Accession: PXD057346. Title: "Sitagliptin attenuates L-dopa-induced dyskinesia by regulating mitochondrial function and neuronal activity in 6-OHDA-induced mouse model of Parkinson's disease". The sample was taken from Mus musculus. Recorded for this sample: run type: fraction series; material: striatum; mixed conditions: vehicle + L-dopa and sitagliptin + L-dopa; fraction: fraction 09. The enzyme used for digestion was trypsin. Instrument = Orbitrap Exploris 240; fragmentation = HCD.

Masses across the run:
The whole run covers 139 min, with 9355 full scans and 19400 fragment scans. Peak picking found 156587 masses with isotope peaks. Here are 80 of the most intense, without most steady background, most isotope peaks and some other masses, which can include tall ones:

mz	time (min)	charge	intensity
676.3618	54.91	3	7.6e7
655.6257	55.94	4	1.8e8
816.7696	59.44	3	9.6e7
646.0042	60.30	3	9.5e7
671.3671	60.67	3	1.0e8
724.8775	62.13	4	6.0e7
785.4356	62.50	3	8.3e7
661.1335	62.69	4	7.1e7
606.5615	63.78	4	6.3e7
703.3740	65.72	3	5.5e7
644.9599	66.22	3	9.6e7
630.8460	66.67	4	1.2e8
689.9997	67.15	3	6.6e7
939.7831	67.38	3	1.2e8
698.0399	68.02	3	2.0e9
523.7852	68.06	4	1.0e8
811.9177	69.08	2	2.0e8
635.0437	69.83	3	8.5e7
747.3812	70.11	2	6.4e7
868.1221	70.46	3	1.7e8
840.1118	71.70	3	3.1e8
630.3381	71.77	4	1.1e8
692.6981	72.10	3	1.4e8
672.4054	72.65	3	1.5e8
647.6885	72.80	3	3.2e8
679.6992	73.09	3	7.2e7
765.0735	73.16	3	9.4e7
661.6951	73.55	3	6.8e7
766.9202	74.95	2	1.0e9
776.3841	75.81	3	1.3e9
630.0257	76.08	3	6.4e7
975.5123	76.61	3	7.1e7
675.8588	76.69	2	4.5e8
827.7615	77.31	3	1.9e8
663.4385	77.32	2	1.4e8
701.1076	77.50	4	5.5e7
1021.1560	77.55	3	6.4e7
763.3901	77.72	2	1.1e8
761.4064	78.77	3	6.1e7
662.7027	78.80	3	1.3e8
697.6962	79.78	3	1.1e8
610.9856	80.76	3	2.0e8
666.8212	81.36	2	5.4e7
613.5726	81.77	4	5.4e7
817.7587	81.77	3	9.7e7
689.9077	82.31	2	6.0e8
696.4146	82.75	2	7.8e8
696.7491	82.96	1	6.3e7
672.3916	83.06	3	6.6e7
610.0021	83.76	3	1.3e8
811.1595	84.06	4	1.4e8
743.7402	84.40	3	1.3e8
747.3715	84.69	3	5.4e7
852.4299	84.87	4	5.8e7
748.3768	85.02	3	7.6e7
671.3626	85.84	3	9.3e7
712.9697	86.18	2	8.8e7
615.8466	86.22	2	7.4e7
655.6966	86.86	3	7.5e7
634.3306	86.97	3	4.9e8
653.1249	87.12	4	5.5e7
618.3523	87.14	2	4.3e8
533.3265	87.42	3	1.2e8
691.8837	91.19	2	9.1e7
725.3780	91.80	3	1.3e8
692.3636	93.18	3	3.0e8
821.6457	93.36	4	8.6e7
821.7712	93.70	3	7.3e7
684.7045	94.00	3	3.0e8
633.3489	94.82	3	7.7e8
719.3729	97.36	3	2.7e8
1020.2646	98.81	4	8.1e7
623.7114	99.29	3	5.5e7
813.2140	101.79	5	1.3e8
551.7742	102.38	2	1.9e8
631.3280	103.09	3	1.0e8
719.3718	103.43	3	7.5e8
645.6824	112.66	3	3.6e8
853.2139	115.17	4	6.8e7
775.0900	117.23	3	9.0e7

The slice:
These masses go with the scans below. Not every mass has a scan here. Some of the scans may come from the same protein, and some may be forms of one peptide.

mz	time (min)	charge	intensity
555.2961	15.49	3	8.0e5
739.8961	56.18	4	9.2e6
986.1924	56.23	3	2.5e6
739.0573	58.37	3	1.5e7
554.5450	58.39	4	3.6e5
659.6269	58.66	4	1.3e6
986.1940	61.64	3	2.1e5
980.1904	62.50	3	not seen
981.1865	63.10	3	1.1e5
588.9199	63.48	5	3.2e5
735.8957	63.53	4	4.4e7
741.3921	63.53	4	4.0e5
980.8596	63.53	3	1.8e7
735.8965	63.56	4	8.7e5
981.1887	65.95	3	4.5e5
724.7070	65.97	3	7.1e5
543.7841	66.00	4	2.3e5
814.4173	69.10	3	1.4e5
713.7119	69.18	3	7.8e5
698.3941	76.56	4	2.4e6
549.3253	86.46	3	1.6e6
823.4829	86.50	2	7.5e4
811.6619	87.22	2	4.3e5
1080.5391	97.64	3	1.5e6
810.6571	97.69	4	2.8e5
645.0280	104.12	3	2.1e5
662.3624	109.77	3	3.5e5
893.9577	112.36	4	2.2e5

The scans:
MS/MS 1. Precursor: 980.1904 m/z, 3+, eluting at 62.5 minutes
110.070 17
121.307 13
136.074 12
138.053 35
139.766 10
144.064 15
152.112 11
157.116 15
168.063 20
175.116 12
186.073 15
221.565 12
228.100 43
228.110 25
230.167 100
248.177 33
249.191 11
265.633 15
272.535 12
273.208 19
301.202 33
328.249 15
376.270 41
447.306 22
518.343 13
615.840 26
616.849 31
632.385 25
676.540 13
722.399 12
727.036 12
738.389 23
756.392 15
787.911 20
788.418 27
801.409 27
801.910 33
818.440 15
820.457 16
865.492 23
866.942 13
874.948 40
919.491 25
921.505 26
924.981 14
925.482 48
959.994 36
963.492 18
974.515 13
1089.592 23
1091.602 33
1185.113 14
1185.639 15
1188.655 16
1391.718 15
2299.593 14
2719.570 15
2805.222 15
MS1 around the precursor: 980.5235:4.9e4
Matched peaks: {"376.27": "y1", "447.31": "y2", "518.34": "y3", "632.39": "y4", "820.46": "y6", "921.51": "y7", "1091.60": "y9", "301.20": "b1", "615.84": "b8 2+", "801.41": "b11 2+", "874.95": "b12 2+", "959.99": "b14 2+", "273.21": "a1", "974.52": "prec-NH3 3+", "230.17": "cleaved tag", "801.91": "b11 2+ isotope"}
First choice: [TMT6plex]-AVAT[Dehydrated]GK[TMT6plex]M[Oxidation]DENQFVAVTSTNAAK[TMT6plex]
Confidence: 0.55
Could also be: [TMT6plex]-AVATGK[TMT6plex]M[Oxidation]D[Dehydrated]ENQFVAVTSTNAAK[TMT6plex] [0.30]; something else [0.15]
Protein: Dihydropyrimidinase-related protein 1 (Crmp1, P97427) (or a close relative)

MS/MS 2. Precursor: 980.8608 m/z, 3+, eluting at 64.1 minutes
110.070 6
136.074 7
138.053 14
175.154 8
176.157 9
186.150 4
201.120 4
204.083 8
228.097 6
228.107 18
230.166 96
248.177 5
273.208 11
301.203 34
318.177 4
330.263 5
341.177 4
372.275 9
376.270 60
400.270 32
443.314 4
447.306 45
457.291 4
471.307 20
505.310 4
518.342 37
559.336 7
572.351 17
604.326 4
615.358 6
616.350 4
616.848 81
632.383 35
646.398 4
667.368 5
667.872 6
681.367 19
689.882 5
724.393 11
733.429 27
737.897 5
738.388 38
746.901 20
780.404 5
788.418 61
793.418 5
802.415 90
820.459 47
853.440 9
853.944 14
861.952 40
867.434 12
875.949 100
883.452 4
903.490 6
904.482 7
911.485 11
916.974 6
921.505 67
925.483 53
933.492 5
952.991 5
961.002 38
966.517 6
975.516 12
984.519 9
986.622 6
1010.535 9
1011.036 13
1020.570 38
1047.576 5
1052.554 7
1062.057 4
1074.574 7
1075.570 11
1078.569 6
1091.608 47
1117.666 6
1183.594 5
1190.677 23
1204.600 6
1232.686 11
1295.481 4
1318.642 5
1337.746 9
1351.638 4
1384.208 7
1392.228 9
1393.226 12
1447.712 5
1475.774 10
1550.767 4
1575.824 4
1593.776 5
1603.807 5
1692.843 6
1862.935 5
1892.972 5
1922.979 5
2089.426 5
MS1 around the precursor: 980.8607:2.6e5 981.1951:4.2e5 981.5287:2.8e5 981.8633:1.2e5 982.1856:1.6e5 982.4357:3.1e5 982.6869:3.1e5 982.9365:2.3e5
Matched peaks: {"376.27": "y1", "447.31": "y2", "518.34": "y3", "632.38": "y4", "733.43": "y5", "820.46": "y6", "921.51": "y7", "1020.57": "y8", "1091.61": "y9", "1190.68": "y10", "1337.75": "y11", "301.20": "b1", "400.27": "b2", "471.31": "b3", "572.35": "b4", "986.62": "b6", "1117.67": "b7", "559.34": "b7 2+", "1232.69": "b8", "616.85": "b8 2+", "681.37": "b9 2+", "1475.77": "b10", "738.39": "b10 2+", "802.42": "b11 2+", "875.95": "b12 2+", "925.48": "b13 2+", "961.00": "b14 2+", "1010.54": "b15 2+", "615.36": "y4-NH3", "903.49": "y7-H2O", "904.48": "y7-NH3", "1074.57": "y9-NH3", "724.39": "y12-H2O 2+", "793.42": "b11-H2O 2+", "867.43": "b12-NH3 2+", "916.97": "b13-NH3 2+", "1052.55": "b16-NH3 2+", "273.21": "a1", "372.28": "a2", "443.31": "a3", "201.12": "internal-VT", "318.18": "internal-FVA", "604.33": "internal-K[TMT6plex]MD", "230.17": "cleaved tag", "1011.04": "b15 2+ isotope"}
First choice: [TMT6plex]-AVATGK[TMT6plex]MDENQFVAVTSTNAAK[TMT6plex]
Confidence: 0.99
Protein: Dihydropyrimidinase-related protein 1 (Crmp1, P97427) (or a close relative)

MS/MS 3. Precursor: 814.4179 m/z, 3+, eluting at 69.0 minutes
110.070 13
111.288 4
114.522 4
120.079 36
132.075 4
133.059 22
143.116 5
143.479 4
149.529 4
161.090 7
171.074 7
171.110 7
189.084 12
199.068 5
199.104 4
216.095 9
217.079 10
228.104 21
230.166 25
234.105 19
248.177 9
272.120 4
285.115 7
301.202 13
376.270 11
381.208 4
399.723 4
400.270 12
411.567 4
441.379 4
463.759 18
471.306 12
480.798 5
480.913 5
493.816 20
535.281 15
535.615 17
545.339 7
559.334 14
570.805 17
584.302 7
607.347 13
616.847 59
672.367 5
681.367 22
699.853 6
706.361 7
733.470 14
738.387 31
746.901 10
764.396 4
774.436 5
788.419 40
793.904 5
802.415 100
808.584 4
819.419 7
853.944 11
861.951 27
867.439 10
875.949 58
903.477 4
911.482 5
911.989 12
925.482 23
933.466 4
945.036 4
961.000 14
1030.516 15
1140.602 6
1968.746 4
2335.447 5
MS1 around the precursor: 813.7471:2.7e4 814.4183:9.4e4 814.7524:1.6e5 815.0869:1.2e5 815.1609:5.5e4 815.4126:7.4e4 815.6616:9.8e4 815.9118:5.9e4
Compared with scan 2, the neutral mass is about 499.33 Da lighter. Shared peaks include that scan's b7 2+, b8 2+, b9 2+, b10 2+, b11 2+, b12 2+, b13 2+ and b14 2+. Moved by the same mass: scan 2's y4 to 133.06 (y1 here), y5 to 234.11 (y2 here).
Matched peaks: {"133.06": "y1", "234.11": "y2", "301.20": "b1", "400.27": "b2", "471.31": "b3", "493.82": "b6 2+", "559.33": "b7 2+", "616.85": "b8 2+", "681.37": "b9 2+", "738.39": "b10 2+", "802.42": "b11 2+", "875.95": "b12 2+", "925.48": "b13 2+", "961.00": "b14 2+", "216.10": "y2-H2O", "217.08": "y2-NH3", "672.37": "b9-H2O 2+", "793.90": "b11-NH3 2+", "867.44": "b12-NH3 2+", "143.12": "internal-VA-CO", "161.09": "internal-TS-CO", "171.07": "internal-TS-H2O", "171.11": "internal-VA", "189.08": "internal-TS", "120.08": "Imm-F", "230.17": "cleaved tag"}
First choice: [TMT6plex]-AVATGK[TMT6plex]MDENQFVAVTSTN
Confidence: 0.99
Protein: Dihydropyrimidinase-related protein 1 (Crmp1, P97427) (or a close relative)

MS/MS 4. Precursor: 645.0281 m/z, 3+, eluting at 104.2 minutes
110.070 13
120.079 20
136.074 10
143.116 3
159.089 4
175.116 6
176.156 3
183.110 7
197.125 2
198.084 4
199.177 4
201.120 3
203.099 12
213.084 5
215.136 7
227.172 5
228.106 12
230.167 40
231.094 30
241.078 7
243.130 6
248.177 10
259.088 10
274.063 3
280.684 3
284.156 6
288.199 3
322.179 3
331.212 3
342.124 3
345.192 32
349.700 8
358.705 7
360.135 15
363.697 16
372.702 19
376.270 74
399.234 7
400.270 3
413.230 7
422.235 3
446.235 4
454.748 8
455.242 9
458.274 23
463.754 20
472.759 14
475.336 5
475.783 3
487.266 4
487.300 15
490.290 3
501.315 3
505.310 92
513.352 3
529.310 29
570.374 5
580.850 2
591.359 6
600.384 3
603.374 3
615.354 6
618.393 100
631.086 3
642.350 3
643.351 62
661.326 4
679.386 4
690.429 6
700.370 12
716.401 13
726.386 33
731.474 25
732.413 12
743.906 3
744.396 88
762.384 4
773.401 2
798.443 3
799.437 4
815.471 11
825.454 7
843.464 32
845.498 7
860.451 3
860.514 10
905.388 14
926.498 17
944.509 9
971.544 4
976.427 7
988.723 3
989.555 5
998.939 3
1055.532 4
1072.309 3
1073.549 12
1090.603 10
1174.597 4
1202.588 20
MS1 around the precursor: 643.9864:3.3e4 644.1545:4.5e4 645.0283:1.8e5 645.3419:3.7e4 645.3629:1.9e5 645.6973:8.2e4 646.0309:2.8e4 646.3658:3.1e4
Matched peaks: {"376.27": "y1", "505.31": "y2", "618.39": "y3", "731.47": "y4", "860.51": "y5", "989.56": "y6", "1090.60": "y7", "345.19": "b1", "458.27": "b2", "529.31": "b3", "643.35": "b4", "744.40": "b5", "843.46": "b6", "944.51": "b7", "1073.55": "b8", "1202.59": "b9", "487.30": "y2-H2O", "600.38": "y3-H2O", "971.54": "y6-H2O", "726.39": "b5-H2O", "825.45": "b6-H2O", "926.50": "b7-H2O", "1055.53": "b8-H2O", "501.32": "a3", "615.35": "a4", "716.40": "a5", "815.47": "a6", "1174.60": "a9", "183.11": "internal-TV-H2O", "199.18": "internal-IL-CO", "201.12": "internal-TV", "203.10": "internal-TE-CO", "213.08": "internal-TE-H2O", "215.14": "internal-EI-CO", "227.17": "internal-IL", "231.09": "internal-TE", "241.08": "internal-EE-H2O", "243.13": "internal-EI", "259.09": "internal-EE", "342.12": "internal-TEE-H2O", "360.14": "internal-TEE", "230.17": "cleaved tag"}
First choice: [TMT6plex]-N[Deamidated]LANTVTEEILEK[TMT6plex]
Confidence: 0.99
Protein: Heterogeneous nuclear ribonucleoprotein Q (Syncrip, Q7TMK9)

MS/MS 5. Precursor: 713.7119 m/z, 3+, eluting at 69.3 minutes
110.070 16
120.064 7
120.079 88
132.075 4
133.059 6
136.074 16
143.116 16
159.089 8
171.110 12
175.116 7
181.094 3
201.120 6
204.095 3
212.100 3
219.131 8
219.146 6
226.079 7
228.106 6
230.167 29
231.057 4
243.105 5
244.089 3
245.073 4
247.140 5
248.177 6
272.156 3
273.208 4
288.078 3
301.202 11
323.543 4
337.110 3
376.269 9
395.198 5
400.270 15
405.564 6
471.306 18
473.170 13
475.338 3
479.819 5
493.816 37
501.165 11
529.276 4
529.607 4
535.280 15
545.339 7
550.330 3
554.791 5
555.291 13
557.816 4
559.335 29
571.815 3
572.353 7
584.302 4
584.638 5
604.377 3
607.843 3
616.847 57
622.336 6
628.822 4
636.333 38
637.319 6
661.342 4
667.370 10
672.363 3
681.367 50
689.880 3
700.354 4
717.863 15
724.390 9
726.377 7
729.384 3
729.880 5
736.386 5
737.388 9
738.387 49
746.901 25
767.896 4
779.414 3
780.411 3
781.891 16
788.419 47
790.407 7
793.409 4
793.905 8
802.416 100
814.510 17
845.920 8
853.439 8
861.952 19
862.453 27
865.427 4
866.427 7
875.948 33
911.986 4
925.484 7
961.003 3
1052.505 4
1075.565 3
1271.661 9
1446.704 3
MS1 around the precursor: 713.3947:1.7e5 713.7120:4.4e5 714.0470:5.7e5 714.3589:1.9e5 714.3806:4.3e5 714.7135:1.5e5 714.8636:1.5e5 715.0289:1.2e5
Against scan 3, the neutral mass is about 302.12 Da lighter. Shared peaks include that scan's b7 2+, b8 2+, b9 2+, b10 2+, b11 2+, b12 2+, b13 2+ and b14 2+.
Matched peaks: {"120.06": "y1", "219.13": "y2", "301.20": "b1", "400.27": "b2", "471.31": "b3", "572.35": "b4", "493.82": "b6 2+", "559.34": "b7 2+", "616.85": "b8 2+", "681.37": "b9 2+", "738.39": "b10 2+", "802.42": "b11 2+", "875.95": "b12 2+", "925.48": "b13 2+", "961.00": "b14 2+", "201.12": "y2-H2O", "272.16": "y3-H2O", "550.33": "b7-H2O 2+", "607.84": "b8-H2O 2+", "672.36": "b9-H2O 2+", "729.38": "b10-H2O 2+", "729.88": "b10-NH3 2+", "793.41": "b11-H2O 2+", "793.91": "b11-NH3 2+", "273.21": "a1", "143.12": "internal-VA-CO", "171.11": "internal-VA", "219.15": "internal-FV-CO", "226.08": "internal-EN-H2O", "243.11": "internal-NQ", "244.09": "internal-EN", "245.07": "internal-DE", "247.14": "internal-FV", "661.34": "internal-GK[TMT6plex]MD", "120.08": "Imm-F", "230.17": "cleaved tag"}
First choice: [TMT6plex]-AVATGK[TMT6plex]MDENQFVAVT
Confidence: 0.99
Protein: Dihydropyrimidinase-related protein 1 (Crmp1, P97427) (or a close relative)

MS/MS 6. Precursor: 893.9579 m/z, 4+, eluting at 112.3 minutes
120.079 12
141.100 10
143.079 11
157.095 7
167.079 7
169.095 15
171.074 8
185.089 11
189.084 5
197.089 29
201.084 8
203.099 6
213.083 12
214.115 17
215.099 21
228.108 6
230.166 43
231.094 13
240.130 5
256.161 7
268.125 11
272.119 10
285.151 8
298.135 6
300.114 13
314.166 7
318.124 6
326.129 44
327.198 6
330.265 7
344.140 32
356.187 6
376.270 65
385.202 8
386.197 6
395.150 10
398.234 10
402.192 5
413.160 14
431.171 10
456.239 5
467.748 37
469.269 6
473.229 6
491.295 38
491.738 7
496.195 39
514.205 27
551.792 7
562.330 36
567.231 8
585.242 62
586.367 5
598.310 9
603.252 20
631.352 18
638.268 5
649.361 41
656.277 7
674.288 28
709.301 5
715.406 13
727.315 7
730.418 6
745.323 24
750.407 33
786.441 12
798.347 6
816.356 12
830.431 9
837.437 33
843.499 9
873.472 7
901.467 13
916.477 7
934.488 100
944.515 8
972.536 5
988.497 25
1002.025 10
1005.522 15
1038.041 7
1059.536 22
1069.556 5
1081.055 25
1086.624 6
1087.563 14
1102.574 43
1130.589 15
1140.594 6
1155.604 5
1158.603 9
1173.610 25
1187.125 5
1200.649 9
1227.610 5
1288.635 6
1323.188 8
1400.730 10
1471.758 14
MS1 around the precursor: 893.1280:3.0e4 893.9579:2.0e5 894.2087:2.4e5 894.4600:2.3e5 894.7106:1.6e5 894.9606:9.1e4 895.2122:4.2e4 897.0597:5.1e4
Matched peaks: {"376.27": "y1", "491.30": "y2", "562.33": "y3", "649.36": "y4", "750.41": "y5", "837.44": "y6", "934.49": "y7", "467.75": "y7 2+", "1005.52": "y8", "1102.57": "y9", "551.79": "y9 2+", "1173.61": "y10", "1288.64": "y11", "944.52": "y14 2+", "1002.03": "y15 2+", "1081.06": "y17 2+", "1130.59": "y18 2+", "1187.13": "y19 2+", "215.10": "b2", "344.14": "b3", "431.17": "b4", "603.25": "b6", "674.29": "b7", "745.32": "b8", "816.36": "b9", "631.35": "y4-H2O", "916.48": "y7-H2O", "988.50": "y8-NH3", "1155.60": "y10-H2O", "197.09": "b2-H2O", "326.13": "b3-H2O", "413.16": "b4-H2O", "514.21": "b5-H2O", "585.24": "b6-H2O", "656.28": "b7-H2O", "727.32": "b8-H2O", "798.35": "b9-H2O", "1069.56": "b20-H2O 2+", "1227.61": "b23-NH3 2+", "141.10": "internal-AP-CO", "143.08": "internal-AA", "157.10": "internal-PS-CO", "167.08": "internal-PS-H2O", "169.10": "internal-AP", "171.07": "internal-ST-H2O", "185.09": "internal-PS", "189.08": "internal-ST", "201.08": "internal-AE", "203.10": "internal-TE-CO", "213.08": "internal-TE-H2O", "214.12": "internal-AAA", "231.09": "internal-TE", "240.13": "internal-APA", "256.16": "internal-AAI", "272.12": "internal-AAE", "285.15": "internal-AAAA", "300.11": "internal-TES-H2O", "314.17": "internal-AEL", "318.12": "internal-TES", "327.20": "internal-AAAI", "385.20": "internal-IAAE", "586.37": "internal-DK[TMT6plex]I", "715.41": "internal-DK[TMT6plex]IE", "230.17": "cleaved tag"}
First choice: [Acetyl]-ATESTAAAAIAAELVSADK[TMT6plex]IEDAPAPSTSADK[TMT6plex]
Confidence: 0.99
Protein: Nuclear autoantigenic sperm protein (Nasp, Q99MD9)

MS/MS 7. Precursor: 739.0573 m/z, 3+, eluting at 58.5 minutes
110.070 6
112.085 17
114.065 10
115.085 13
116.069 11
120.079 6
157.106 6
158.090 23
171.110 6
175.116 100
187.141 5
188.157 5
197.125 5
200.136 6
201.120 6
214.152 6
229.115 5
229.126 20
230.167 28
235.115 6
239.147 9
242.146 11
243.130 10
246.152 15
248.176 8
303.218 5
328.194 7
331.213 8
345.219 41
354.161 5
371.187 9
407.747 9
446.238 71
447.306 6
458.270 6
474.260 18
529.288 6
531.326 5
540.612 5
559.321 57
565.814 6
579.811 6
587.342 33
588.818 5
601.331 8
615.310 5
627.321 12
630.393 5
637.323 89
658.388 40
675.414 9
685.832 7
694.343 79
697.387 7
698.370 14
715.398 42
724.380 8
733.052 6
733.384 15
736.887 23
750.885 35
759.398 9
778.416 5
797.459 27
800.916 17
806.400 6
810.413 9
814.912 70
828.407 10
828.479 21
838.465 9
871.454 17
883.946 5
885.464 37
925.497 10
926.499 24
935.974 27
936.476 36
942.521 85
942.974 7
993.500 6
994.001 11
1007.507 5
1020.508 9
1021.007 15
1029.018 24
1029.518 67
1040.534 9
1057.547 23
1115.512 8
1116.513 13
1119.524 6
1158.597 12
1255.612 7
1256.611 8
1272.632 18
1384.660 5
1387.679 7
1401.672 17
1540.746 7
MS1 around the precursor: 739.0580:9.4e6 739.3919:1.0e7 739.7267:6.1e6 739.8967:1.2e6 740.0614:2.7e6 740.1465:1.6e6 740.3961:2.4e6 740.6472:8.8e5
Matched peaks: {"175.12": "y1", "246.15": "y2", "345.22": "y3", "474.26": "y4", "587.34": "y5", "715.40": "y6", "828.48": "y7", "942.52": "y8", "1057.55": "y9", "1158.60": "y10", "1272.63": "y11", "1401.67": "y12", "885.46": "y15 2+", "942.97": "y16 2+", "331.21": "b1", "446.24": "b2", "559.32": "b3", "658.39": "b4", "407.75": "b5 2+", "529.29": "b7 2+", "579.81": "b8 2+", "637.32": "b9 2+", "1387.68": "b10", "694.34": "b10 2+", "750.89": "b11 2+", "814.91": "b12 2+", "871.45": "b13 2+", "935.97": "b14 2+", "157.11": "y1-H2O", "158.09": "y1-NH3", "229.13": "y2-NH3", "328.19": "y3-NH3", "697.39": "y6-H2O", "698.37": "y6-NH3", "925.50": "y8-NH3", "1255.61": "y11-NH3", "1384.66": "y12-NH3", "1540.75": "y13-NH3", "797.46": "b5-NH3", "926.50": "b6-NH3", "1040.53": "b7-NH3", "1256.61": "b9-NH3", "685.83": "b10-NH3 2+", "806.40": "b12-NH3 2+", "303.22": "a1", "531.33": "a3", "630.39": "a4", "733.05": "prec-H2O 3+", "733.38": "prec-NH3 3+", "171.11": "internal-VA", "201.12": "internal-DI-CO", "214.15": "internal-IQ-CO", "229.12": "internal-DI", "242.15": "internal-IQ", "243.13": "internal-LE", "371.19": "internal-QLE", "112.09": "Imm-R-NH3", "230.17": "cleaved tag", "936.48": "b14 2+ isotope"}
First choice: [TMT6plex]-TDIVRENTDNIQLEVAR
Confidence: 0.99
Protein: Adhesion G protein-coupled receptor L3 (Adgrl3, Q80TS3)

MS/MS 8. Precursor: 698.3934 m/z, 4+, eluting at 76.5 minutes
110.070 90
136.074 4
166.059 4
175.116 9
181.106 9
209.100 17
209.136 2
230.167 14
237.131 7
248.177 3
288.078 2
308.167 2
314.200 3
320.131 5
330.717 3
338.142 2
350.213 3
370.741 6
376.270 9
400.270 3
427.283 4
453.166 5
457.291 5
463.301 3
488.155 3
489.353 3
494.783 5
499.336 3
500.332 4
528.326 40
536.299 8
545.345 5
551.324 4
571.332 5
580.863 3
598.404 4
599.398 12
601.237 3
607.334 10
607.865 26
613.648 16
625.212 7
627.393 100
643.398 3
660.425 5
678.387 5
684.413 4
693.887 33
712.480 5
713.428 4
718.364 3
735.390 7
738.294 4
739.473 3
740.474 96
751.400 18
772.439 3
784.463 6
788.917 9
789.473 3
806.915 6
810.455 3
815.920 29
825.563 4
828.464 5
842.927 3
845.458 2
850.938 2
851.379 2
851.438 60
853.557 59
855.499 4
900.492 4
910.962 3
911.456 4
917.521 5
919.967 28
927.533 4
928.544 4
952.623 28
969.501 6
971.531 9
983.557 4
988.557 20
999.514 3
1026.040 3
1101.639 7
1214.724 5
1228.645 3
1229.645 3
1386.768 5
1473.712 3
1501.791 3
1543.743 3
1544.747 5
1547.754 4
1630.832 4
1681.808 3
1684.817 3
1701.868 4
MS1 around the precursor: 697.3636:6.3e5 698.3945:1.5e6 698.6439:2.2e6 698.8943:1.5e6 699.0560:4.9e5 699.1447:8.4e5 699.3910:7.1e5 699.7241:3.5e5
Matched peaks: {"175.12": "y1", "660.43": "y3", "330.72": "y3 2+", "917.52": "y5", "988.56": "y6", "494.78": "y6 2+", "1101.64": "y7", "551.32": "y7 2+", "1214.72": "y8", "607.87": "y8 2+", "1386.77": "y10", "693.89": "y10 2+", "1501.79": "y11", "751.40": "y11 2+", "1630.83": "y12", "815.92": "y12 2+", "1701.87": "y13", "851.44": "y13 2+", "919.97": "y14 2+", "613.65": "y14 3+", "969.50": "y15 2+", "1026.04": "y16 2+", "400.27": "b2", "457.29": "b3", "528.33": "b4", "627.39": "b5", "740.47": "b6", "853.56": "b7", "952.62": "b8", "545.35": "b9 2+", "580.86": "b10 2+", "788.92": "b14 2+", "845.46": "b15 2+", "643.40": "y3-NH3", "772.44": "y4-NH3", "900.49": "y5-NH3", "971.53": "y6-NH3", "806.92": "y12-H2O 2+", "842.93": "y13-NH3 2+", "910.96": "y14-H2O 2+", "911.46": "y14-NH3 2+", "500.33": "a4", "599.40": "a5", "712.48": "a6", "825.56": "a7", "181.11": "internal-HA-CO", "209.10": "internal-HA", "209.14": "internal-VH-CO", "237.13": "internal-VH", "288.08": "internal-N[Deamidated]GD", "308.17": "internal-VHA", "320.13": "internal-HAE-H2O", "338.14": "internal-HAE", "350.21": "internal-LVH", "453.17": "internal-HAEN[Deamidated]", "110.07": "Imm-H", "230.17": "cleaved tag"}
First choice: [TMT6plex]-GLGAVILVHAEN[Deamidated]GDLIAQEQK[TMT6plex]R
Confidence: 0.99
Protein: Dihydropyrimidinase-related protein 1 (Crmp1, P97427)

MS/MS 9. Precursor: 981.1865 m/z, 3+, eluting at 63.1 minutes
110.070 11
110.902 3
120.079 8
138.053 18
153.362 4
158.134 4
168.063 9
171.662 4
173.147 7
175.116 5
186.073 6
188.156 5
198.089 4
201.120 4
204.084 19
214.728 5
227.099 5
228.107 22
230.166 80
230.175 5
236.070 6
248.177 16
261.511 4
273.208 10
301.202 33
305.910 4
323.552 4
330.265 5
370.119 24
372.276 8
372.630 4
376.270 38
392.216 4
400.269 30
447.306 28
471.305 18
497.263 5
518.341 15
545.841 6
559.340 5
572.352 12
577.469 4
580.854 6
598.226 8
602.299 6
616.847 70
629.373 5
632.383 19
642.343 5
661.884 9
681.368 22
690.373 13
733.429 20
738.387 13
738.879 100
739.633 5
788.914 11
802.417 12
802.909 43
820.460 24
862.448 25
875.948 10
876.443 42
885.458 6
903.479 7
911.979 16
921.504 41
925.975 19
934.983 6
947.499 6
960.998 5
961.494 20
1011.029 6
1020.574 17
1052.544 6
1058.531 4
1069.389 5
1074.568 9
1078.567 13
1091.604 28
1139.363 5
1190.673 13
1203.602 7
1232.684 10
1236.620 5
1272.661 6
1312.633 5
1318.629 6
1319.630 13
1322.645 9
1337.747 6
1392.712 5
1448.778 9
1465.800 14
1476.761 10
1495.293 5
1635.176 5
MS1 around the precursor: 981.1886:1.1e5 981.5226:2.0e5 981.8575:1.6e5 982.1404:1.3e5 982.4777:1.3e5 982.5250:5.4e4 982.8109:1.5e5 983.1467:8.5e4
Relative to scan 2, this peptide measures about 0.98 Da heavier. Recurring here: scan 2's y4, y5, y6, y7, y8, y9, y10 and y11. Moved by the same mass, divided by the ion's charge: scan 2's b10 to 1476.76, b10 2+ to 738.88, b11 2+ to 802.91, b12 2+ to 876.44, b13 2+ to 925.98.
Matched peaks: {"376.27": "y1", "447.31": "y2", "518.34": "y3", "632.38": "y4", "733.43": "y5", "820.46": "y6", "921.50": "y7", "1020.57": "y8", "1091.60": "y9", "1190.67": "y10", "1337.75": "y11", "1465.80": "y12", "301.20": "b1", "400.27": "b2", "471.31": "b3", "572.35": "b4", "629.37": "b5", "559.34": "b7 2+", "1232.68": "b8", "616.85": "b8 2+", "681.37": "b9 2+", "1476.76": "b10", "738.88": "b10 2+", "802.91": "b11 2+", "876.44": "b12 2+", "925.98": "b13 2+", "961.49": "b14 2+", "1011.03": "b15 2+", "1448.78": "y12-NH3", "1052.54": "b16-H2O 2+", "1203.60": "b19-H2O 2+", "273.21": "a1", "372.28": "a2", "201.12": "internal-VT", "120.08": "Imm-F", "230.17": "cleaved tag"}
First choice: [TMT6plex]-AVATGK[TMT6plex]MDEN[Deamidated]QFVAVTSTNAAK[TMT6plex]
Confidence: 0.98
Protein: Dihydropyrimidinase-related protein 1 (Crmp1, P97427) (or a close relative)

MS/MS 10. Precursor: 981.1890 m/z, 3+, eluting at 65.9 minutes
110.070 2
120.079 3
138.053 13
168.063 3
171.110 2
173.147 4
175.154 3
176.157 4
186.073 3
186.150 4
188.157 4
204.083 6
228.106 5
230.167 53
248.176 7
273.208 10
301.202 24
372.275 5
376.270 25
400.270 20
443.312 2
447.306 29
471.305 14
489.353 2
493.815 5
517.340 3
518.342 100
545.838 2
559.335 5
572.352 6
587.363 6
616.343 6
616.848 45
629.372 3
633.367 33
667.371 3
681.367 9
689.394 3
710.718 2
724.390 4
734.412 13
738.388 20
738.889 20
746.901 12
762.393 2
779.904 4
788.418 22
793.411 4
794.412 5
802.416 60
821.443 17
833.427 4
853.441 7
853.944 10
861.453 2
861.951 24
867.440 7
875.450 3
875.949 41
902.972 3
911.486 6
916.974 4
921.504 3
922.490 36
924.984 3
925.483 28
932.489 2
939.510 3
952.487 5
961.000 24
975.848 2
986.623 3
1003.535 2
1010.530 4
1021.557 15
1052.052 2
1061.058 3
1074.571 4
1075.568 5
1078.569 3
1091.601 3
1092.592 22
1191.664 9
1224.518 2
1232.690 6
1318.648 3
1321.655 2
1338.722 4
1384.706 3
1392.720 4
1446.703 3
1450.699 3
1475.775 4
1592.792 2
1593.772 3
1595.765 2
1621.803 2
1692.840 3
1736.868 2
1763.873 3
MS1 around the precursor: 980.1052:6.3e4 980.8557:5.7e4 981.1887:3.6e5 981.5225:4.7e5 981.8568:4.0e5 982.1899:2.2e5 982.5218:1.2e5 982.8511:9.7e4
The same precursor as scan 9, but 3 min later. A modification may sit on another residue here, which would move the fragments between the two sites. Recurring here: scan 9's b5, b7 2+, b8, b8 2+, b9 2+, y1, y2 and y3.
Matched peaks: {"376.27": "y1", "447.31": "y2", "518.34": "y3", "633.37": "y4", "734.41": "y5", "821.44": "y6", "922.49": "y7", "1021.56": "y8", "1092.59": "y9", "1191.66": "y10", "1338.72": "y11", "301.20": "b1", "400.27": "b2", "471.31": "b3", "572.35": "b4", "629.37": "b5", "986.62": "b6", "493.82": "b6 2+", "559.34": "b7 2+", "1232.69": "b8", "616.85": "b8 2+", "681.37": "b9 2+", "1475.78": "b10", "738.39": "b10 2+", "802.42": "b11 2+", "875.95": "b12 2+", "925.48": "b13 2+", "961.00": "b14 2+", "1010.53": "b15 2+", "1061.06": "b16 2+", "616.34": "y4-NH3", "1075.57": "y9-NH3", "1692.84": "y14-NH3", "793.41": "b11-H2O 2+", "867.44": "b12-NH3 2+", "916.97": "b13-NH3 2+", "952.49": "b14-NH3 2+", "1052.05": "b16-H2O 2+", "273.21": "a1", "372.28": "a2", "443.31": "a3", "171.11": "internal-VA", "587.36": "internal-ATGK[TMT6plex]", "120.08": "Imm-F", "230.17": "cleaved tag", "738.89": "b10 2+ isotope"}
First choice: [TMT6plex]-AVATGK[TMT6plex]MDENQFVAVTSTN[Deamidated]AAK[TMT6plex]
Confidence: 0.99
Protein: Dihydropyrimidinase-related protein 1 (Crmp1, P97427) (or a close relative)

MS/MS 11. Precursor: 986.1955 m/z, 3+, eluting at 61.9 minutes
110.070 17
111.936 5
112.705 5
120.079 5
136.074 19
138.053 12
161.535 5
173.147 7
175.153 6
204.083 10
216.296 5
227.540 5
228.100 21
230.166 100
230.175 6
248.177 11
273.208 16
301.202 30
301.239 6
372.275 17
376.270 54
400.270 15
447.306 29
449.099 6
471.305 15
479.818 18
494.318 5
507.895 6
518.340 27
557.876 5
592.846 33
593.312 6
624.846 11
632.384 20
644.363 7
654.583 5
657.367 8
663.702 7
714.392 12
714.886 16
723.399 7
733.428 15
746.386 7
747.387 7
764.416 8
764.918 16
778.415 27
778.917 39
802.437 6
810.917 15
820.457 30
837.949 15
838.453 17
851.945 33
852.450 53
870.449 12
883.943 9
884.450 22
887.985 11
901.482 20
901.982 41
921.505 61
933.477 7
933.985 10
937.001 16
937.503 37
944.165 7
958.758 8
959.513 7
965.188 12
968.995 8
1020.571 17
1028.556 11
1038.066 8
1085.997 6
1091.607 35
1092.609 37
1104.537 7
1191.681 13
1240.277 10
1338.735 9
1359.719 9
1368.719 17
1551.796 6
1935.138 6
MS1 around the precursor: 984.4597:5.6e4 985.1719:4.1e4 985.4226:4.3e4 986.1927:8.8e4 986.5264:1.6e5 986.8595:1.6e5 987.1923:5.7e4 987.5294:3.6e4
Relative to scan 2, the neutral mass is about 16.00 Da heavier. The peaks in common include scan 2's y2, y3, y4, y5, y6, y7, y8 and y9. Moved by the same mass, divided by the ion's charge: scan 2's b8 2+ to 624.85, b10 2+ to 746.39, b12 2+ to 883.94, b13 2+ to 933.48, b14 2+ to 969.00.
Matched peaks: {"376.27": "y1", "447.31": "y2", "518.34": "y3", "632.38": "y4", "733.43": "y5", "820.46": "y6", "921.51": "y7", "1020.57": "y8", "1091.61": "y9", "301.20": "b1", "400.27": "b2", "471.31": "b3", "624.85": "b8 2+", "746.39": "b10 2+", "883.94": "b12 2+", "933.48": "b13 2+", "969.00": "b14 2+", "1359.72": "b9-H2O", "273.21": "a1", "372.28": "a2", "120.08": "Imm-F", "230.17": "cleaved tag", "933.99": "b13 2+ isotope", "1092.61": "y9 isotope"}
First choice: [TMT6plex]-AVATGK[TMT6plex]M[Oxidation]DENQFVAVTSTNAAK[TMT6plex]
Confidence: 0.99
Protein: Dihydropyrimidinase-related protein 1 (Crmp1, P97427) (or a close relative)

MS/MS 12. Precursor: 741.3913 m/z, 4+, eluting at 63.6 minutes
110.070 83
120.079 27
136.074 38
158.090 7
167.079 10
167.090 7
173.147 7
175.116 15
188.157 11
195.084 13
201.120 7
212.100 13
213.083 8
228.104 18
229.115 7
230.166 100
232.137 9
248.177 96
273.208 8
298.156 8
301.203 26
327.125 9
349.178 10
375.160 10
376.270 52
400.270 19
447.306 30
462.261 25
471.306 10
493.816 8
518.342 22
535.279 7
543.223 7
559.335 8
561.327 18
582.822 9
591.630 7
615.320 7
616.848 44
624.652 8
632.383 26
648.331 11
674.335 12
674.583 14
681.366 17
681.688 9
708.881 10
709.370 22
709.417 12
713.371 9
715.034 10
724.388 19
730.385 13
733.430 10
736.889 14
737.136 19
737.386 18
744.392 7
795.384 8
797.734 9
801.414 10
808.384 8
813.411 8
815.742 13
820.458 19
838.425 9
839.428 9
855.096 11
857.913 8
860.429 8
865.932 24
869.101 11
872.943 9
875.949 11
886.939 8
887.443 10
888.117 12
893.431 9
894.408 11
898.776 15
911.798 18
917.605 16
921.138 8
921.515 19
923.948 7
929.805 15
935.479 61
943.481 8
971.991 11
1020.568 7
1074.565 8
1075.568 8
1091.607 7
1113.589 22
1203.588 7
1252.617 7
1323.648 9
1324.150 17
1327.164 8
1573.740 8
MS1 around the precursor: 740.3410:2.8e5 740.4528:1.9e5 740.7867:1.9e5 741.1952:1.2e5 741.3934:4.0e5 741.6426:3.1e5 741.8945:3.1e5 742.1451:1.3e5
Matched peaks: nothing assigned
First choice: no reliable match

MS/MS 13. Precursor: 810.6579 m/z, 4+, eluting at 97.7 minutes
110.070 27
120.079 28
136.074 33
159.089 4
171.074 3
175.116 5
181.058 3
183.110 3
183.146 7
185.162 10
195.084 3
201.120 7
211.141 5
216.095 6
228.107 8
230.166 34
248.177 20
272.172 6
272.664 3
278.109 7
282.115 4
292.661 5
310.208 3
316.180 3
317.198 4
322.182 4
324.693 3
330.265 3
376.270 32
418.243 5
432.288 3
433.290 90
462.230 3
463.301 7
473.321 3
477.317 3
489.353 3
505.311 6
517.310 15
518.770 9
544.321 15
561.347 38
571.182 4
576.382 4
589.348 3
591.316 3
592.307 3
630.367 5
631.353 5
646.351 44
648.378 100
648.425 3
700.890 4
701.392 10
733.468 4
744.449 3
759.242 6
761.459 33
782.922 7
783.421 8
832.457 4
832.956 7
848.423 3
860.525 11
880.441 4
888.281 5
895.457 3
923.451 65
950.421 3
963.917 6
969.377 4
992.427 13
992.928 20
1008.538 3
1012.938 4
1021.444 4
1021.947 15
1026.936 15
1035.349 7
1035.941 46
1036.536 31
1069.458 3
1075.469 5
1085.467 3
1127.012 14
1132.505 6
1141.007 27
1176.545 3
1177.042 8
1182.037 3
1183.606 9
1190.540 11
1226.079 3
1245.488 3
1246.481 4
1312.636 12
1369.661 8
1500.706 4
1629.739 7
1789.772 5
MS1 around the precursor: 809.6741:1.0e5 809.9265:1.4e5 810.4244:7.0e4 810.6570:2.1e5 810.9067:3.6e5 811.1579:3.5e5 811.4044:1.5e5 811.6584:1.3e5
Matched peaks: {"376.27": "y1", "433.29": "y2", "561.35": "y3", "648.38": "y4", "324.69": "y4 2+", "761.46": "y5", "860.53": "y6", "317.20": "b1", "418.24": "b2", "517.31": "b3", "646.35": "b4", "923.45": "b6", "1036.54": "b7", "1183.61": "b8", "1312.64": "b9", "1369.66": "b10", "1500.71": "b11", "1629.74": "b12", "1789.77": "b13", "963.92": "b14 2+", "992.43": "b15 2+", "1035.94": "b16 2+", "1141.01": "b18 2+", "1190.54": "b19 2+", "544.32": "y3-NH3", "272.66": "y3-NH3 2+", "630.37": "y4-H2O", "631.35": "y4-NH3", "316.18": "y4-NH3 2+", "1026.94": "b16-H2O 2+", "1075.47": "b17-H2O 2+", "1132.51": "b18-NH3 2+", "1182.04": "b19-NH3 2+", "895.46": "a6", "1008.54": "a7", "183.11": "internal-TV-H2O", "183.15": "internal-PL-CO", "195.08": "internal-HG", "201.12": "internal-TV", "211.14": "internal-PL", "216.10": "internal-SQ", "278.11": "internal-YN", "282.12": "internal-HGS", "310.21": "internal-PLV", "110.07": "Imm-H", "120.08": "Imm-F", "136.07": "Imm-Y", "230.17": "cleaved tag", "992.93": "b15 2+ isotope"}
First choice: [TMT6plex]-STVEYNIFEGMEC[Carbamidomethyl]HGSPLVVISQGK[TMT6plex]
Confidence: 0.99
Protein: Dihydropyrimidinase-related protein 1 (Crmp1, P97427)

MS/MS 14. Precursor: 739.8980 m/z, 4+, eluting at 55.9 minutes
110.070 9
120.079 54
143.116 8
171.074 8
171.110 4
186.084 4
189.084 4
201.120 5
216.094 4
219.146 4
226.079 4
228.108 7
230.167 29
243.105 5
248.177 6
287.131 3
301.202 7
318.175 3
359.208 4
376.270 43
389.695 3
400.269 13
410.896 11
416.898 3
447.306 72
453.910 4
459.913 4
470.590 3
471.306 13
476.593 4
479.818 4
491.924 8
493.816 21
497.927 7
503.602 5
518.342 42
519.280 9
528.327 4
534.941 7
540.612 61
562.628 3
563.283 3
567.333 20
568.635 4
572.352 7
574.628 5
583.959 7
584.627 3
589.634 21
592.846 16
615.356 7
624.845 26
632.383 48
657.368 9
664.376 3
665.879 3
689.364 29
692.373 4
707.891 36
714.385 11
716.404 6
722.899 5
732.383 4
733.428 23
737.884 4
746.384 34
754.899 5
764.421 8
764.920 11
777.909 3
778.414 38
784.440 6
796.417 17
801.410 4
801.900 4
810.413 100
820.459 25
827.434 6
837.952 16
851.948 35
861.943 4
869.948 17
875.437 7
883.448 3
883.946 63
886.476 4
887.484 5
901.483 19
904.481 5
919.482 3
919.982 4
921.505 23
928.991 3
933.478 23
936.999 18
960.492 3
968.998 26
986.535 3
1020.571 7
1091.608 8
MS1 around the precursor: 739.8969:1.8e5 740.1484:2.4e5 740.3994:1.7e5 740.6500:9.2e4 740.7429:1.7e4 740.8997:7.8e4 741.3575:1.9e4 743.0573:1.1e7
Same neutral mass as scan 11, at another charge, but 6 min earlier. Recurring here: scan 11's y2, y3, y4, y5, y6, y7, y8 and y9.
Matched peaks: {"376.27": "y1", "447.31": "y2", "518.34": "y3", "632.38": "y4", "733.43": "y5", "820.46": "y6", "921.51": "y7", "1020.57": "y8", "1091.61": "y9", "301.20": "b1", "400.27": "b2", "471.31": "b3", "572.35": "b4", "493.82": "b6 2+", "567.33": "b7 2+", "624.85": "b8 2+", "689.36": "b9 2+", "746.38": "b10 2+", "810.41": "b11 2+", "883.95": "b12 2+", "933.48": "b13 2+", "969.00": "b14 2+", "615.36": "y4-NH3", "716.40": "y5-NH3", "904.48": "y7-NH3", "801.41": "b11-H2O 2+", "801.90": "b11-NH3 2+", "875.44": "b12-NH3 2+", "960.49": "b14-NH3 2+", "143.12": "internal-VA-CO", "171.07": "internal-TS-H2O", "171.11": "internal-VA", "186.08": "internal-NA", "189.08": "internal-TS", "201.12": "internal-VT", "216.09": "internal-TN", "243.11": "internal-NQ", "287.13": "internal-TNA", "318.18": "internal-FVA", "120.08": "Imm-F", "230.17": "cleaved tag"}
First choice: [TMT6plex]-AVATGK[TMT6plex]M[Oxidation]DENQFVAVTSTNAAK[TMT6plex]
Confidence: 0.99
Protein: Dihydropyrimidinase-related protein 1 (Crmp1, P97427) (or a close relative)

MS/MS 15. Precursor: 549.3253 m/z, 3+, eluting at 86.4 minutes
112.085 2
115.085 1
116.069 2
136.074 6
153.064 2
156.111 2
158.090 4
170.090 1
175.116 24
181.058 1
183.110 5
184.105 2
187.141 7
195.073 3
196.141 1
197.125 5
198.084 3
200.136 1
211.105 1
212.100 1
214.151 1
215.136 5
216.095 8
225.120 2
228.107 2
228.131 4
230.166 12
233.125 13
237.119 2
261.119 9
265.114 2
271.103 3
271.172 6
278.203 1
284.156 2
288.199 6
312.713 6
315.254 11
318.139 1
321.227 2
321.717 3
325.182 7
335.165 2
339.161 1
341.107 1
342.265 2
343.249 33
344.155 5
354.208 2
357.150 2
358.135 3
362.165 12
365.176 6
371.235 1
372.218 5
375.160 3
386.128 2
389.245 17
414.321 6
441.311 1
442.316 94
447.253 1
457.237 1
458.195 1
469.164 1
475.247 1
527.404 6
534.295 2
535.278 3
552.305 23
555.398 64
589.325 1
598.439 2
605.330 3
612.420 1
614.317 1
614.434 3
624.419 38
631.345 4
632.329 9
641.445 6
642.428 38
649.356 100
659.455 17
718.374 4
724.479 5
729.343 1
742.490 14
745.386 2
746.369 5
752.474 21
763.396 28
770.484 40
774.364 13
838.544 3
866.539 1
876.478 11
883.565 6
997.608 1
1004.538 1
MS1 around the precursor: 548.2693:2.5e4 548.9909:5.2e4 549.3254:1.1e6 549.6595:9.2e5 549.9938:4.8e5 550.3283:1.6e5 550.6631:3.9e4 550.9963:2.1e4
Matched peaks: {"175.12": "y1", "288.20": "y2", "389.25": "y3", "552.31": "y4", "649.36": "y5", "325.18": "y5 2+", "763.40": "y6", "876.48": "y7", "1004.54": "y8", "343.25": "b1", "442.32": "b2", "555.40": "b3", "642.43": "b4", "770.48": "b5", "883.57": "b6", "997.61": "b7", "158.09": "y1-NH3", "271.17": "y2-NH3", "371.24": "y3-H2O", "372.22": "y3-NH3", "534.30": "y4-H2O", "535.28": "y4-NH3", "631.35": "y5-H2O", "632.33": "y5-NH3", "745.39": "y6-H2O", "746.37": "y6-NH3", "624.42": "b4-H2O", "752.47": "b5-H2O", "866.54": "b6-NH3", "315.25": "a1", "414.32": "a2", "527.40": "a3", "614.43": "a4", "742.49": "a5", "184.11": "internal-NP-CO", "187.14": "internal-TL-CO", "197.13": "internal-TL-H2O", "198.08": "internal-SQ-H2O", "200.14": "internal-LN-CO", "212.10": "internal-NP", "215.14": "internal-TL", "216.10": "internal-SQ", "228.13": "internal-LN", "233.13": "internal-PY-CO", "237.12": "internal-YT-CO", "261.12": "internal-PY", "265.11": "internal-YT", "344.16": "internal-PYT-H2O", "362.17": "internal-PYT", "375.16": "internal-NPY", "475.25": "internal-PYTL", "112.09": "Imm-R-NH3", "136.07": "Imm-Y", "230.17": "cleaved tag"}
First choice: [TMT6plex]-IVISQLNPYTLR
Confidence: 0.99
Protein: Adhesion G protein-coupled receptor L3 (Adgrl3, Q80TS3) (or a close relative)

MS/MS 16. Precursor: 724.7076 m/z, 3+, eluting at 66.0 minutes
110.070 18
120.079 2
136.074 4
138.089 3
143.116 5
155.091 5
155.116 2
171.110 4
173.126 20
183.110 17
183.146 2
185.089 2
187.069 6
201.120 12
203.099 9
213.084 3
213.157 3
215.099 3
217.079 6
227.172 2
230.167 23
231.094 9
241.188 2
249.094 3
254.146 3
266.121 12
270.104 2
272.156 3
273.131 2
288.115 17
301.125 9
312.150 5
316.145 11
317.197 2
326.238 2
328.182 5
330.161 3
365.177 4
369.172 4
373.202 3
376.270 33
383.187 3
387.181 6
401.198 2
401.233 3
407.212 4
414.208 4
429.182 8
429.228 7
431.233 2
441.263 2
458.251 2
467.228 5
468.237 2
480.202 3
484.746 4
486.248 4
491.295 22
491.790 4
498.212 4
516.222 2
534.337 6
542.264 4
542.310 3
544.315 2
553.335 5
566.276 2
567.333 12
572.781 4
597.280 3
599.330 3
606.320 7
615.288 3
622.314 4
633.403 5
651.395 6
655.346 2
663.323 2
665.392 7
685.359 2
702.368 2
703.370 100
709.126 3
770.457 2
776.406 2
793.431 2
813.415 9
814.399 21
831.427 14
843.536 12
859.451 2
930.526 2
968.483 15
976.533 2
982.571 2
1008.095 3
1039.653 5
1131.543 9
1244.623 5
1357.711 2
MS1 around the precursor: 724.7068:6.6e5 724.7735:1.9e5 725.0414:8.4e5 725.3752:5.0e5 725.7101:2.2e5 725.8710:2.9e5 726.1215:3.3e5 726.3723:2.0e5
Matched peaks: {"376.27": "y1", "491.30": "y2", "606.32": "y3", "703.37": "y4", "831.43": "y5", "968.48": "y6", "484.75": "y6 2+", "1131.54": "y7", "566.28": "y7 2+", "1244.62": "y8", "1357.71": "y9", "201.12": "b2", "330.16": "b3", "387.18": "b4", "685.36": "y4-H2O", "813.42": "y5-H2O", "814.40": "y5-NH3", "407.21": "y5-H2O 2+", "183.11": "b2-H2O", "312.15": "b3-H2O", "369.17": "b4-H2O", "173.13": "a2", "143.12": "internal-GL-CO", "171.11": "internal-GL", "185.09": "internal-PD-CO", "187.07": "internal-EG", "203.10": "internal-TE-CO", "213.08": "internal-PD", "213.16": "internal-VI", "215.10": "internal-DV", "217.08": "internal-TD", "227.17": "internal-IL", "231.09": "internal-TE", "254.15": "internal-GLT-H2O", "266.12": "internal-HQ", "270.10": "internal-TEG-H2O", "272.16": "internal-GLT", "273.13": "internal-YH-CO", "288.12": "internal-TEG", "301.13": "internal-YH", "316.15": "internal-TDV", "326.24": "internal-VIL", "328.18": "internal-DVI", "401.20": "internal-TEGL", "414.21": "internal-LYH", "429.18": "internal-YHQ", "429.23": "internal-LTDV", "441.26": "internal-DVIL", "542.26": "internal-LYHQ", "110.07": "Imm-H", "136.07": "Imm-Y", "230.17": "cleaved tag"}
First choice: VTEGLTDVILYHQPDDK[TMT6plex]
Confidence: 0.98
Protein: Heterogeneous nuclear ribonucleoprotein Q (Syncrip, Q7TMK9)

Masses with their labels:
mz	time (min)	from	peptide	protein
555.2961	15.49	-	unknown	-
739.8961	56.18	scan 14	[TMT6plex]-AVATGK[TMT6plex]M[Oxidation]DENQFVAVTSTNAAK[TMT6plex]	Crmp1 (or a close relative)
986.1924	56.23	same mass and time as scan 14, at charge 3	[TMT6plex]-AVATGK[TMT6plex]M[Oxidation]DENQFVAVTSTNAAK[TMT6plex]	Crmp1 (or a close relative)
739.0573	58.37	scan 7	[TMT6plex]-TDIVRENTDNIQLEVAR	Adgrl3
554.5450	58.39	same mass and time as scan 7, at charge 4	[TMT6plex]-TDIVRENTDNIQLEVAR	Adgrl3
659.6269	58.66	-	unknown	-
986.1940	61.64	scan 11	[TMT6plex]-AVATGK[TMT6plex]M[Oxidation]DENQFVAVTSTNAAK[TMT6plex]	Crmp1 (or a close relative)
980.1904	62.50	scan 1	[TMT6plex]-AVAT[Dehydrated]GK[TMT6plex]M[Oxidation]DENQFVAVTSTNAAK[TMT6plex] (site uncertain)	Crmp1 (or a close relative)
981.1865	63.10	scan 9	[TMT6plex]-AVATGK[TMT6plex]MDEN[Deamidated]QFVAVTSTNAAK[TMT6plex]	Crmp1 (or a close relative)
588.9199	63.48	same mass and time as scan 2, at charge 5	[TMT6plex]-AVATGK[TMT6plex]MDENQFVAVTSTNAAK[TMT6plex]	Crmp1 (or a close relative)
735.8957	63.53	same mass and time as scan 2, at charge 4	[TMT6plex]-AVATGK[TMT6plex]MDENQFVAVTSTNAAK[TMT6plex]	Crmp1 (or a close relative)
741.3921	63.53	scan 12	unknown	-
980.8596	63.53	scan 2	[TMT6plex]-AVATGK[TMT6plex]MDENQFVAVTSTNAAK[TMT6plex]	Crmp1 (or a close relative)
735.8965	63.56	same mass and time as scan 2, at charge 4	[TMT6plex]-AVATGK[TMT6plex]MDENQFVAVTSTNAAK[TMT6plex]	Crmp1 (or a close relative)
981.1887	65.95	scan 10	[TMT6plex]-AVATGK[TMT6plex]MDENQFVAVTSTN[Deamidated]AAK[TMT6plex]	Crmp1 (or a close relative)
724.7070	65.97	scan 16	VTEGLTDVILYHQPDDK[TMT6plex]	Syncrip
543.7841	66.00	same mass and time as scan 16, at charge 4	VTEGLTDVILYHQPDDK[TMT6plex]	Syncrip
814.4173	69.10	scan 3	[TMT6plex]-AVATGK[TMT6plex]MDENQFVAVTSTN	Crmp1 (or a close relative)
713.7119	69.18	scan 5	[TMT6plex]-AVATGK[TMT6plex]MDENQFVAVT	Crmp1 (or a close relative)
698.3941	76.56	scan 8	[TMT6plex]-GLGAVILVHAEN[Deamidated]GDLIAQEQK[TMT6plex]R	Crmp1
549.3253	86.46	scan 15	[TMT6plex]-IVISQLNPYTLR	Adgrl3 (or a close relative)
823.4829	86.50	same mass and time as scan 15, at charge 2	[TMT6plex]-IVISQLNPYTLR	Adgrl3 (or a close relative)
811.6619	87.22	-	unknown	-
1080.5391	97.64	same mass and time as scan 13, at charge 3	[TMT6plex]-STVEYNIFEGMEC[Carbamidomethyl]HGSPLVVISQGK[TMT6plex]	Crmp1
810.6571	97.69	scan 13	[TMT6plex]-STVEYNIFEGMEC[Carbamidomethyl]HGSPLVVISQGK[TMT6plex]	Crmp1
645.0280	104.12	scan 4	[TMT6plex]-N[Deamidated]LANTVTEEILEK[TMT6plex]	Syncrip
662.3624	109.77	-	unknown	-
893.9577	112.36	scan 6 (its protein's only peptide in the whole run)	[Acetyl]-ATESTAAAAIAAELVSADK[TMT6plex]IEDAPAPSTSADK[TMT6plex]	Nasp (rests on one peptide)

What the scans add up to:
- Scans 1, 2, 3, 5, 8, 9, 10, 11, 13 and 14: 5 peptides of Dihydropyrimidinase-related protein 1 (Crmp1, P97427). These scans cover residues 190-211, 369-390 and 427-451 of its 572 residues. 3 of the peptides could also come from a close relative.
- Scans 4 and 16: 2 peptides of Heterogeneous nuclear ribonucleoprotein Q (Syncrip, Q7TMK9). These scans cover residues 266-282 and 344-356 of its 623 residues.
- Scans 7 and 15: 2 peptides of Adhesion G protein-coupled receptor L3 (Adgrl3, Q80TS3). These scans cover residues 353-364 and 755-771 of its 1537 residues. 1 of the peptides could also come from a close relative.